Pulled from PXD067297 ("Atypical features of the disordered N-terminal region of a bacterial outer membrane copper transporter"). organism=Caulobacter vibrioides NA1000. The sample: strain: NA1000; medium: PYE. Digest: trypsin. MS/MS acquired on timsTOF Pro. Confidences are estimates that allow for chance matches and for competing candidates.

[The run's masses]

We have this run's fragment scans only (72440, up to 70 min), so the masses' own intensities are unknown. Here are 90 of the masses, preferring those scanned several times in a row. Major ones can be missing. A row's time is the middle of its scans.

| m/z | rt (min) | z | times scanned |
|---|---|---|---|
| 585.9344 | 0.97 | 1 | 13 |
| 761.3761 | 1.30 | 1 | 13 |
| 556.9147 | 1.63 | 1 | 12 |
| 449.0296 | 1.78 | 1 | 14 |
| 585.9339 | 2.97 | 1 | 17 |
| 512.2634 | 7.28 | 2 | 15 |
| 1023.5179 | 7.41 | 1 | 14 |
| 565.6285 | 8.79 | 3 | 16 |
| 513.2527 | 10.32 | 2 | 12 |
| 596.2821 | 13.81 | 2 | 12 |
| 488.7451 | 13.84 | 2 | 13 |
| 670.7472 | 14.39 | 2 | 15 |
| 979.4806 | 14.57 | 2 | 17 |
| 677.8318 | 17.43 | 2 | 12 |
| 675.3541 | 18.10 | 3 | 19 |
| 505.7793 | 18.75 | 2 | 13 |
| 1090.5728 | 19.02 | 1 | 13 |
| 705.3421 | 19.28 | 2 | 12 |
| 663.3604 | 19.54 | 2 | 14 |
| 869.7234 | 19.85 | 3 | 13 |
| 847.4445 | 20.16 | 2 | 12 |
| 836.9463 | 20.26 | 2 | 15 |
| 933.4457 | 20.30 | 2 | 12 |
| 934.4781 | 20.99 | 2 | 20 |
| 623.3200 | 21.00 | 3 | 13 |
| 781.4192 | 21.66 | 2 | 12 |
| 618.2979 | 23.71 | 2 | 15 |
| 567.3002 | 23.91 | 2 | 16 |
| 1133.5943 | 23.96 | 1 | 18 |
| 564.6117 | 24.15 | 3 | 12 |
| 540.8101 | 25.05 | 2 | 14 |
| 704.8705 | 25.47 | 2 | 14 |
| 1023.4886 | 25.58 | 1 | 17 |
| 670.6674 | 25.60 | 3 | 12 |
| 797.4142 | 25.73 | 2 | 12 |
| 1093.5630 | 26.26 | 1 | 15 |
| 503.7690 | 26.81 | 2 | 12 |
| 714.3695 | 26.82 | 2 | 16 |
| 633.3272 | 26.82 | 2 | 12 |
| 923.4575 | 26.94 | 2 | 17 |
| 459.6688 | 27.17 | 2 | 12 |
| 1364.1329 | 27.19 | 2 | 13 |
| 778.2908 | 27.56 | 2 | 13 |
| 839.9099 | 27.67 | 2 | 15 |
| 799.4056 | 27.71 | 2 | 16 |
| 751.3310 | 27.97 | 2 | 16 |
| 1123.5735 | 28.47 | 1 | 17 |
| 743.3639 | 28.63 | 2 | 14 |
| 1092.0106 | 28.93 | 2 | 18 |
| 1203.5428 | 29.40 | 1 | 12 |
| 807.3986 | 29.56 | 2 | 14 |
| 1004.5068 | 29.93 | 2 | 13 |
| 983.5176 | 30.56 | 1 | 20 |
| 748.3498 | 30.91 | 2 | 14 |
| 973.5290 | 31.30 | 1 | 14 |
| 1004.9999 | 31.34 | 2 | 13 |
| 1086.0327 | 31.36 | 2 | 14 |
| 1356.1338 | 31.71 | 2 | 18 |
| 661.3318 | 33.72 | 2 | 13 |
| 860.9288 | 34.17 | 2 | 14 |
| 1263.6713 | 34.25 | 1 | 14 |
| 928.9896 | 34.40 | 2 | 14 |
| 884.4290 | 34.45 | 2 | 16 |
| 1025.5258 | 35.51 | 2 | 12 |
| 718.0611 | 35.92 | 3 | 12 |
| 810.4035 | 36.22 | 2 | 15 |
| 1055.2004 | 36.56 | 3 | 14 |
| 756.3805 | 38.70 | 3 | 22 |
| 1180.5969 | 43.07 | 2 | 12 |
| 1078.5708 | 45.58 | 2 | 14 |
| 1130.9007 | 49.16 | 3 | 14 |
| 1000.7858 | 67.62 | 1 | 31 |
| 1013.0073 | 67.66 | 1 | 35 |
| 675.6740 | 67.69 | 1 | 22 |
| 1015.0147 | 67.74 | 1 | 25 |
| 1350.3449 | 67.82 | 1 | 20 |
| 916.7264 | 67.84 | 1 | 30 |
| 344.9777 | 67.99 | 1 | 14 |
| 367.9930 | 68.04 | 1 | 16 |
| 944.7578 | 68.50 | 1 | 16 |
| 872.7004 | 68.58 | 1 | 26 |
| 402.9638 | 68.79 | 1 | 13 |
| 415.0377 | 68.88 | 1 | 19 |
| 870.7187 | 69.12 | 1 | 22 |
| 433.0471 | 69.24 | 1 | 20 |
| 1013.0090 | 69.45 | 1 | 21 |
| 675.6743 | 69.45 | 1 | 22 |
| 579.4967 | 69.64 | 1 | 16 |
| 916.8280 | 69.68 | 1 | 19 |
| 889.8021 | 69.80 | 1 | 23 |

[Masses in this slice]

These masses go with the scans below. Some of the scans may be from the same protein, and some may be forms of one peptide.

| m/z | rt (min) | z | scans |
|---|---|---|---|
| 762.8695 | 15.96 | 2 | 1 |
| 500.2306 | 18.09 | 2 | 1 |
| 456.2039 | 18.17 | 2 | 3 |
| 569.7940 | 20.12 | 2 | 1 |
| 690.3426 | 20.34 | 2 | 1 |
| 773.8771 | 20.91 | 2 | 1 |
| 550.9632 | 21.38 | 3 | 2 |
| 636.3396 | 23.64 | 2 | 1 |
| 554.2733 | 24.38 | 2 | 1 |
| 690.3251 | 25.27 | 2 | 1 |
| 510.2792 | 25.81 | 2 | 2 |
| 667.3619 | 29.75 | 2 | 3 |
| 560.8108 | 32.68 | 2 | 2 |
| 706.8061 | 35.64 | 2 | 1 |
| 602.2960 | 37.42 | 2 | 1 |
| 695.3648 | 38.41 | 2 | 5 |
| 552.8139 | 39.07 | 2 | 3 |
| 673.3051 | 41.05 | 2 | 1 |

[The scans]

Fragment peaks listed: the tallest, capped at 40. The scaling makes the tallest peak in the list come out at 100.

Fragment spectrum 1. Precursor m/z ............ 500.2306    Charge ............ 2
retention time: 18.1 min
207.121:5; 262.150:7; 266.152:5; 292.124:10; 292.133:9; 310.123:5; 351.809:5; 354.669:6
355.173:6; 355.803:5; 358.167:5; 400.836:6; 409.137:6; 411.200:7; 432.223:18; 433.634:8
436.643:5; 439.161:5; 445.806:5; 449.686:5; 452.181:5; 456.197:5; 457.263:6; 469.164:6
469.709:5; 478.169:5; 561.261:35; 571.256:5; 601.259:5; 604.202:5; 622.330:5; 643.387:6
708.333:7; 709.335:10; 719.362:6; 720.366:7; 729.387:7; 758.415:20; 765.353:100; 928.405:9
Proposed sequence: AYGFEGEAR
Assignment confidence: 99%
Next best: n/a
From: TonB-dependent receptor (CCNA_00486, A0A0H3C5I6)
What each peak is: 432.223 = y4, 561.261 = y5, 708.333 = y6, 354.669 = y6²⁺, 765.353 = y7, 928.405 = y8, 292.133 = b3, 358.167 = y3-NH3, 456.197 = y8-NH3²⁺

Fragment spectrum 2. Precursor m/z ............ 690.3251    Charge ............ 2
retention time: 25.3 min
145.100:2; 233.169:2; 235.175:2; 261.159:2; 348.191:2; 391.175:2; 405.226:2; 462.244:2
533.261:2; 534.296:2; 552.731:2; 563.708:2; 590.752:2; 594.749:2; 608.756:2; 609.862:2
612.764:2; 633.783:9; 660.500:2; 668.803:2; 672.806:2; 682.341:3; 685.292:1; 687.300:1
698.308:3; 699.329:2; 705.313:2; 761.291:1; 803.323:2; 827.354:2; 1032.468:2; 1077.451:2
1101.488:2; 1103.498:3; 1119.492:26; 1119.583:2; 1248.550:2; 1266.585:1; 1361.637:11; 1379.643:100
Proposed sequence: unassigned

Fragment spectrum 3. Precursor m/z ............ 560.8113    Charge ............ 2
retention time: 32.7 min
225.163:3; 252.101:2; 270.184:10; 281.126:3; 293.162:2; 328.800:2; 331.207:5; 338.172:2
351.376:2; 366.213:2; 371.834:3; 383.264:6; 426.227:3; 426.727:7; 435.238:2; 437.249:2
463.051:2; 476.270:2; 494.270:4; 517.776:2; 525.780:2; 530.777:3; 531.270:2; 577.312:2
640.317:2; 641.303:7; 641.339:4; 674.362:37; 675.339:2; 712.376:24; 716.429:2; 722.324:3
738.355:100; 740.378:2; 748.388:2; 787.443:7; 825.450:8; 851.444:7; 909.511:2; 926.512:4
Proposed sequence: GVLLPGM[Oxidation]YVR
Assignment confidence: 90%
Next best: n/a
From: Periplasmic multidrug efflux lipoprotein (CCNA_00851, A0A0H3C5Q7)
What each peak is: 437.249 = y3, 641.303 = y5, 738.355 = y6, 851.444 = y7, 426.227 = y7²⁺, 270.184 = b3, 383.264 = b4, 674.362 = y6-CH4SO, 787.443 = y7-CH4SO

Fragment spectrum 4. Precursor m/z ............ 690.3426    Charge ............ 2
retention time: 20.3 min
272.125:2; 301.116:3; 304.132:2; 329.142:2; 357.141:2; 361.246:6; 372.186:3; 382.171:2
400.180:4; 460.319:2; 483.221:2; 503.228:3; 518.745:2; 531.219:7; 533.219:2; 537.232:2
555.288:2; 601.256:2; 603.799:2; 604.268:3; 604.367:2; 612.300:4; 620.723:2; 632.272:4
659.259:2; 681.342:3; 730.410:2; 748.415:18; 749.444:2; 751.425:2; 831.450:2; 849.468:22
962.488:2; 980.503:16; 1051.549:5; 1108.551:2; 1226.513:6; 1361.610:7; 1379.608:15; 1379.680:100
Proposed sequence: VGDGAMTGSGSVITK
Assignment confidence: 99%
Next best: n/a
From: Bifunctional protein GlmU (glmU, B8GYT1)
What each peak is: 361.246 = y3, 460.319 = y4, 604.367 = y6, 748.415 = y8, 849.468 = y9, 980.503 = y10, 1051.549 = y11, 1108.551 = y12, 612.300 = y13²⁺, 272.125 = b3, 329.142 = b4, 400.180 = b5, 531.219 = b6, 632.272 = b7, 730.410 = y8-H2O, 831.450 = y9-H2O, 962.488 = y10-H2O, 382.171 = b5-H2O, 372.186 = a5, 503.228 = a6, 681.342 = p-H2O²⁺, 1379.680 = p, 301.116 = int. GDGA, 304.132 = int. AMT

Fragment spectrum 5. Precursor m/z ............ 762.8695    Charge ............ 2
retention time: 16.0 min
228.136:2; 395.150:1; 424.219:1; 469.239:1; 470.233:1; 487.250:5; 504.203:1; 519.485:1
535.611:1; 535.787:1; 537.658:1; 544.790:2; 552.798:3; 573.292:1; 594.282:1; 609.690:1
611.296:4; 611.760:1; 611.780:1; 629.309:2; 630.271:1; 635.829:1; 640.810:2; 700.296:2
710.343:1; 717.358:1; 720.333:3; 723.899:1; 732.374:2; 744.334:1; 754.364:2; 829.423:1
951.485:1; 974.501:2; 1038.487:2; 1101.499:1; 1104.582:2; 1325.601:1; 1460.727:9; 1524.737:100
Proposed sequence: KATGEPDAM[Oxidation]AIGYGK
Assignment confidence: 60%
Next best: n/a
From: Acetyl-coenzyme A carboxylase carboxyl transferase subunit beta (accD, B8H660), if the peptide is right
What each peak is: 424.219 = y4, 1038.487 = y10, 1325.601 = y13, 487.250 = b5, 469.239 = b5-H2O, 470.233 = b5-NH3, 754.364 = p-NH3²⁺, 1524.737 = p

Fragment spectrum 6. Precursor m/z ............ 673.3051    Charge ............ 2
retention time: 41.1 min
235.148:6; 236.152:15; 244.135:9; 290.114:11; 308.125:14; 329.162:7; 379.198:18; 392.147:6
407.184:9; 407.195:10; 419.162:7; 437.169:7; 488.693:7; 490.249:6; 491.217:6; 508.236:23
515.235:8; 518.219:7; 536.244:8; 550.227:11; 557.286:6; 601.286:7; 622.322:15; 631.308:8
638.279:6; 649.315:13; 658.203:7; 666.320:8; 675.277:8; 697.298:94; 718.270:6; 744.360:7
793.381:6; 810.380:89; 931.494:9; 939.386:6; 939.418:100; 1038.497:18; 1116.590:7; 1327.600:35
Proposed sequence: GSYVELFDMER
Assignment confidence: 99%
Next best: n/a
From: TonB-dependent receptor (CCNA_00486, A0A0H3C5I6)
What each peak is: 550.227 = y4, 697.298 = y5, 810.380 = y6, 939.418 = y7, 1038.497 = y8, 601.286 = y9²⁺, 308.125 = b3, 407.195 = b4, 536.244 = b5, 649.315 = b6, 290.114 = b3-H2O, 518.219 = b5-H2O, 631.308 = b6-H2O, 379.198 = a4

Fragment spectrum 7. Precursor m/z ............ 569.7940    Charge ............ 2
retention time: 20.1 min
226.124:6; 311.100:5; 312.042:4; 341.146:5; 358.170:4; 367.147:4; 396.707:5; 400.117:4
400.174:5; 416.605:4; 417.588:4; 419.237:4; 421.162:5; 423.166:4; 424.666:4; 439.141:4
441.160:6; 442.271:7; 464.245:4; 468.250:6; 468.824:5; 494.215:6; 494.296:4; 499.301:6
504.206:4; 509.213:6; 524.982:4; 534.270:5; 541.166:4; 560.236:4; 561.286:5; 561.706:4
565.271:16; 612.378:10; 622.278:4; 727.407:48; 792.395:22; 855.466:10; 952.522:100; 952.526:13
Proposed sequence: ADPQDLGPAVR
Assignment confidence: 99%
Next best: n/a
From: MerR-family transcriptional regulator (CCNA_01840, A0A0H3C8X6)
What each peak is: 442.271 = y4, 499.301 = y5, 612.378 = y6, 727.407 = y7, 855.466 = y8, 952.522 = y9, 534.270 = y10²⁺, 419.237 = y8-H2O²⁺, 468.250 = y9-NH3²⁺, 622.278 = b6-H2O, 561.286 = p-NH3²⁺, 341.146 = int. DPQ

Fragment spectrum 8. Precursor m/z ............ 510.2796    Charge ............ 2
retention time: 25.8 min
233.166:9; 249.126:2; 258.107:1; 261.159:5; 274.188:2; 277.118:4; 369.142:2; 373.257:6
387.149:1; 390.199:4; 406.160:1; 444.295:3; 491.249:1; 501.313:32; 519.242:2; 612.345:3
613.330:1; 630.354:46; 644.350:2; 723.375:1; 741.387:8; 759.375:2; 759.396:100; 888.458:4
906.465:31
Proposed sequence: LFEEGAVVR
Assignment confidence: 99%
Next best: n/a
From: Periplasmic multidrug efflux lipoprotein (CCNA_00851, A0A0H3C5Q7)
What each peak is: 274.188 = y2, 373.257 = y3, 444.295 = y4, 501.313 = y5, 630.354 = y6, 759.396 = y7, 906.465 = y8, 261.159 = b2, 390.199 = b3, 519.242 = b4, 612.345 = y6-H2O, 613.330 = y6-NH3, 741.387 = y7-H2O, 888.458 = y8-H2O, 233.166 = a2, 491.249 = a4, 258.107 = int. EGA, 277.118 = int. FE, 387.149 = int. EEGA, 406.160 = int. FEE

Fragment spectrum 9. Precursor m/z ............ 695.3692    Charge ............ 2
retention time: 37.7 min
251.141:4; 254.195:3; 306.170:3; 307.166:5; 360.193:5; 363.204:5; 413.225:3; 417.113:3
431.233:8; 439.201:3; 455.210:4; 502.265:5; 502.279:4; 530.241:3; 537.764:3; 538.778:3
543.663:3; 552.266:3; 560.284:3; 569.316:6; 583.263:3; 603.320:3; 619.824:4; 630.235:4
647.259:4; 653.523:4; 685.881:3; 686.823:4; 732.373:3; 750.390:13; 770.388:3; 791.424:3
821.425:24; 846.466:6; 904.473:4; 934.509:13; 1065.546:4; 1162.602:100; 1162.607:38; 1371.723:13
Proposed sequence: QVPMIAFTAAGGAR
Assignment confidence: 99%
Next best: n/a
From: Acetyl-coenzyme A carboxylase carboxyl transferase subunit beta (accD, B8H660)
What each peak is: 360.193 = y4, 431.233 = y5, 502.279 = y6, 603.320 = y7, 750.390 = y8, 821.425 = y9, 934.509 = y10, 1065.546 = y11, 1162.602 = y12, 569.316 = b5, 732.373 = y8-H2O, 439.201 = b4-NH3, 770.388 = b7-NH3

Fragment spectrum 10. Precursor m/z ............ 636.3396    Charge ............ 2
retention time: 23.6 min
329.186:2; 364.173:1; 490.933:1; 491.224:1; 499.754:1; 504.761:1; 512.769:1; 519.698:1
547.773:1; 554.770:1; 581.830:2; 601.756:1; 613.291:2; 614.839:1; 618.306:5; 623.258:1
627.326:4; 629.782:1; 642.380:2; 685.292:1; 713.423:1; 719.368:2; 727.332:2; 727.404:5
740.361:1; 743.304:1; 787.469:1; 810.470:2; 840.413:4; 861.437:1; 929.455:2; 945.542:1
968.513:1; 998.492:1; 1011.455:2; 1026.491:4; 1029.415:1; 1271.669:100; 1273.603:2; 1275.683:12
Proposed sequence: RETPENLWVK
Assignment confidence: 90%
Next best: n/a
From: Acetyl-coenzyme A carboxylase carboxyl transferase subunit beta (accD, B8H660)
What each peak is: 613.291 = b5, 727.332 = b6, 364.173 = b6²⁺, 840.413 = b7, 1026.491 = b8, 968.513 = y8-H2O, 554.770 = b9-NH3²⁺, 998.492 = a8, 627.326 = p-H2O²⁺, 1271.669 = p

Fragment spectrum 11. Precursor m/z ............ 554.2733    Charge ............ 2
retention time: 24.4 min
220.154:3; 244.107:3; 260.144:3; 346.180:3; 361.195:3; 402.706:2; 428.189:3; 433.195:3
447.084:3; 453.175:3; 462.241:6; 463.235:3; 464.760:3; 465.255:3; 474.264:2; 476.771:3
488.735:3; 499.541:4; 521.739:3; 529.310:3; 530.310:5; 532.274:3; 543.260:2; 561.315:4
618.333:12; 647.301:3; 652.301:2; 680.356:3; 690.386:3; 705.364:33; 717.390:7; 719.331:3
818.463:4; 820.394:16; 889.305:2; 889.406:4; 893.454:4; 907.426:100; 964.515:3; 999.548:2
Proposed sequence: SISDSGVTWR
Assignment confidence: 99%
Next best: n/a
From: TonB-dependent receptor (CCNA_00486, A0A0H3C5I6)
What each peak is: 361.195 = y2, 462.241 = y3, 561.315 = y4, 618.333 = y5, 705.364 = y6, 820.394 = y7, 907.426 = y8, 889.406 = y8-H2O

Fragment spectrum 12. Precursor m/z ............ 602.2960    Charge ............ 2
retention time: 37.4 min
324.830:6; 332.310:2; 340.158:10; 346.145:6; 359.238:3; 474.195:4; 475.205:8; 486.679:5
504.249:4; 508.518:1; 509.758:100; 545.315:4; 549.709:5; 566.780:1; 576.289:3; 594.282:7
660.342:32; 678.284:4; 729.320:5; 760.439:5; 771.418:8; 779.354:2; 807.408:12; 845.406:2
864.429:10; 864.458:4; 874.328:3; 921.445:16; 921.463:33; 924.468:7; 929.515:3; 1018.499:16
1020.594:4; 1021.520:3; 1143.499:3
Proposed sequence: ANPGGFDWALR
Assignment confidence: 99%
Next best: n/a
From: TonB-dependent receptor (CCNA_00486, A0A0H3C5I6)
What each peak is: 359.238 = y3, 545.315 = y4, 660.342 = y5, 807.408 = y6, 864.429 = y7, 921.463 = y8, 1018.499 = y9, 509.758 = y9²⁺, 566.780 = y10²⁺, 340.158 = b4, 474.195 = int. PGGFD

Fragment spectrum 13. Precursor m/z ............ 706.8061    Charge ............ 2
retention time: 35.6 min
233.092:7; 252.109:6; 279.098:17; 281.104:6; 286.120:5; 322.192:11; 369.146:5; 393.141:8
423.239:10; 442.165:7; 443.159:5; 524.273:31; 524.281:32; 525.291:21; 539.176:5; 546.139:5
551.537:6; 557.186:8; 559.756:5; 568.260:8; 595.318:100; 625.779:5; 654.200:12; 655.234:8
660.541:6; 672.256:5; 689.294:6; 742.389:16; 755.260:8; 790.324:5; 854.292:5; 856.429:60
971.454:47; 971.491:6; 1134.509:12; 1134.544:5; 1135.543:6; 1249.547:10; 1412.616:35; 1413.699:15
Proposed sequence: YDYDNFATTFR
Assignment confidence: 99%
Next best: n/a
From: TonB-dependent receptor (CCNA_00486, A0A0H3C5I6)
What each peak is: 322.192 = y2, 423.239 = y3, 524.281 = y4, 595.318 = y5, 742.389 = y6, 856.429 = y7, 971.454 = y8, 1134.509 = y9, 1249.547 = y10, 279.098 = b2, 442.165 = b3, 557.186 = b4, 539.176 = b4-H2O, 654.200 = b5-NH3, 1412.616 = p, 393.141 = int. YDN

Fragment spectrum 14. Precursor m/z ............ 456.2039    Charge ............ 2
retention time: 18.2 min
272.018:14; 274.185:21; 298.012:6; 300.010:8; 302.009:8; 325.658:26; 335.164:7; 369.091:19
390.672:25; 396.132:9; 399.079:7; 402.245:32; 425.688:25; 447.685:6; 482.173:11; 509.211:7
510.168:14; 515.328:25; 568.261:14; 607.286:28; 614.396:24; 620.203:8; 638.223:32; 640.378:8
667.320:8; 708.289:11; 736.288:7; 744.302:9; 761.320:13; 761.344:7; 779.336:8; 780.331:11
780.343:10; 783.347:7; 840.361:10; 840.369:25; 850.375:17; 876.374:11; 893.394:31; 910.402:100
Proposed sequence: unknown

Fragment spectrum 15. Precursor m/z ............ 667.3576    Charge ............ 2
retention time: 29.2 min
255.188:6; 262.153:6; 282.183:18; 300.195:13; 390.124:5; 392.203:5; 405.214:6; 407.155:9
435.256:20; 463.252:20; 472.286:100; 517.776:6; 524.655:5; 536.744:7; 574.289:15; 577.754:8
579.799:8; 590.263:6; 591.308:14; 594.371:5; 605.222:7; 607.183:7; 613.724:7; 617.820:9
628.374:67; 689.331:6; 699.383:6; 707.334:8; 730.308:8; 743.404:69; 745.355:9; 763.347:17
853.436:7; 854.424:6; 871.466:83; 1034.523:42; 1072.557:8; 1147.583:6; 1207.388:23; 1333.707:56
Proposed sequence: VSIYQDGVPISR
Assignment confidence: 99%
Next best: n/a
From: TonB-dependent receptor (CCNA_00486, A0A0H3C5I6)
What each peak is: 262.153 = y2, 472.286 = y4, 628.374 = y6, 743.404 = y7, 871.466 = y8, 1034.523 = y9, 517.776 = y9²⁺, 617.820 = y11²⁺, 300.195 = b3, 463.252 = b4, 591.308 = b5, 1072.557 = b10, 853.436 = y8-H2O, 854.424 = y8-NH3, 282.183 = b3-H2O, 574.289 = b5-NH3, 745.355 = b7-H2O, 435.256 = a4, 1333.707 = p, 405.214 = int. IYQ, 407.155 = int. YQD

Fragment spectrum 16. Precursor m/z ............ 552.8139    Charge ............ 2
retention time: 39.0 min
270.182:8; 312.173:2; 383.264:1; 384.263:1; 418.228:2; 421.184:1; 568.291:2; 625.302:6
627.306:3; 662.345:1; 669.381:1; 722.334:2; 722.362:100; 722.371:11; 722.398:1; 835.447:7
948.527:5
Compared with scan 3, the neutral mass is about 15.99 Da lighter. Shared peaks include that scan's b3 and b4. Shifted by that mass, divided by the ion's charge: scan 3's y5 to 625.302, y6 to 722.362, y7 to 835.447, y7²⁺ to 418.228.
Proposed sequence: GVLLPGMYVR
Assignment confidence: 99%
Next best: n/a
From: Periplasmic multidrug efflux lipoprotein (CCNA_00851, A0A0H3C5Q7)
What each peak is: 568.291 = y4, 625.302 = y5, 722.362 = y6, 835.447 = y7, 418.228 = y7²⁺, 948.527 = y8, 270.182 = b3, 383.264 = b4

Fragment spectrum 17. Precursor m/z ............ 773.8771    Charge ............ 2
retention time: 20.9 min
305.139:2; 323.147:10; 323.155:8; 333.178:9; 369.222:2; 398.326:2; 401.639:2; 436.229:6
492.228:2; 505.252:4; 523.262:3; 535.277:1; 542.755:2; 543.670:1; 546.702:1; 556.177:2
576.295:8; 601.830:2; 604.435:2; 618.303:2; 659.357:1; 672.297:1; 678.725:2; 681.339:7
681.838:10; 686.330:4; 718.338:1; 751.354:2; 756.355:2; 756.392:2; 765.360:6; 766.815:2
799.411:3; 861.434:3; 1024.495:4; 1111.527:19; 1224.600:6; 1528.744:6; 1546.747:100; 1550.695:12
Proposed sequence: ANHLSYLGDGSVGEK
Assignment confidence: 99%
Next best: n/a
From: Bifunctional protein GlmU (glmU, B8GYT1)
What each peak is: 333.178 = y3, 576.295 = y6, 861.434 = y9, 1024.495 = y10, 1111.527 = y11, 1224.600 = y12, 681.339 = y13²⁺, 323.147 = b3, 436.229 = b4, 523.262 = b5, 686.330 = b6, 799.411 = b7, 305.139 = b3-H2O, 505.252 = b5-H2O, 765.360 = p-NH3²⁺, 1546.747 = p, 681.838 = y13²⁺ iso1

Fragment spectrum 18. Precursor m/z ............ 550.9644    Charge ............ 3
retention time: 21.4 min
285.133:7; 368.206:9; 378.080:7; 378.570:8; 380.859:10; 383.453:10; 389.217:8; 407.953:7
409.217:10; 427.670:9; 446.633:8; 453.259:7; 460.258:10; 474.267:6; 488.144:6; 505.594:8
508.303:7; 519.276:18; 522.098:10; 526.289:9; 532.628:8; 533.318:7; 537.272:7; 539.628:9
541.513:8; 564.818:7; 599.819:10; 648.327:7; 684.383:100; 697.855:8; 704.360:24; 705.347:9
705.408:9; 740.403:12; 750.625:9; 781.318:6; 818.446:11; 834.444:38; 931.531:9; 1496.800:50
Proposed sequence: GPEPRPVTLGQTVGDK
Assignment confidence: 90%
Next best: n/a
From: Periplasmic multidrug efflux lipoprotein (CCNA_00851, A0A0H3C5Q7)
What each peak is: 519.276 = y5, 704.360 = y7, 684.383 = y13²⁺, 1496.800 = y14, 537.272 = b5, 834.444 = b8, 474.267 = b9²⁺

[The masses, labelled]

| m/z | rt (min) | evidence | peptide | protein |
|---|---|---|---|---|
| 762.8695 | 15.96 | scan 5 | KATGEPDAM[Oxidation]AIGYGK (uncertain) | accD, if the peptide is right |
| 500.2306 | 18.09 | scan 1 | AYGFEGEAR | TonB-dependent receptor (A0A0H3C5I6) |
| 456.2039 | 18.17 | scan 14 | unlabelled | - |
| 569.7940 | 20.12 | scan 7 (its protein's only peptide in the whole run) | ADPQDLGPAVR | MerR-family transcriptional regulator (A0A0H3C8X6) (rests on one peptide) |
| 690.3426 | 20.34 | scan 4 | VGDGAMTGSGSVITK | glmU |
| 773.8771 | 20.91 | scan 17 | ANHLSYLGDGSVGEK | glmU |
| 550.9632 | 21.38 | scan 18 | GPEPRPVTLGQTVGDK | Periplasmic multidrug efflux lipoprotein (A0A0H3C5Q7) |
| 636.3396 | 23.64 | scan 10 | RETPENLWVK | accD |
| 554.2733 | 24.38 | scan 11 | SISDSGVTWR | TonB-dependent receptor (A0A0H3C5I6) |
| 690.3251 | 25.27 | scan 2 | unlabelled | - |
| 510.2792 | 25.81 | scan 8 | LFEEGAVVR | Periplasmic multidrug efflux lipoprotein (A0A0H3C5Q7) |
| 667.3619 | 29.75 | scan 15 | VSIYQDGVPISR | TonB-dependent receptor (A0A0H3C5I6) |
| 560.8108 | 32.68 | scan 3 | GVLLPGM[Oxidation]YVR | Periplasmic multidrug efflux lipoprotein (A0A0H3C5Q7) |
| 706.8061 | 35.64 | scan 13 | YDYDNFATTFR | TonB-dependent receptor (A0A0H3C5I6) |
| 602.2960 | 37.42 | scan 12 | ANPGGFDWALR | TonB-dependent receptor (A0A0H3C5I6) |
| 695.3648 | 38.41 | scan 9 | QVPMIAFTAAGGAR | accD |
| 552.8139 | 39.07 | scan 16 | GVLLPGMYVR | Periplasmic multidrug efflux lipoprotein (A0A0H3C5Q7) |
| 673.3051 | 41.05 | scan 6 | GSYVELFDMER | TonB-dependent receptor (A0A0H3C5I6) |

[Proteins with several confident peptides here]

- Scans 1, 6, 11, 12, 13 and 15: 6 peptides of TonB-dependent receptor (CCNA_00486, A0A0H3C5I6). These scans cover residues 118-129, 132-142, 170-180, 558-567, 640-650 and 665-673 of its 829 residues.
- Scans 3, 8, 16 and 18: 3 peptides of Periplasmic multidrug efflux lipoprotein (CCNA_00851, A0A0H3C5Q7). These scans cover residues 82-90, 286-295 and 331-346 of its 388 residues.
- Scans 4 and 17: 2 peptides of Bifunctional protein GlmU (glmU, B8GYT1). These scans cover residues 354-368 and 408-422 of its 462 residues.
- Scans 9 and 10: 2 peptides of Acetyl-coenzyme A carboxylase carboxyl transferase subunit beta (accD, B8H660). These scans cover residues 39-48 and 174-187 of its 307 residues. Scan 5 may belong here too.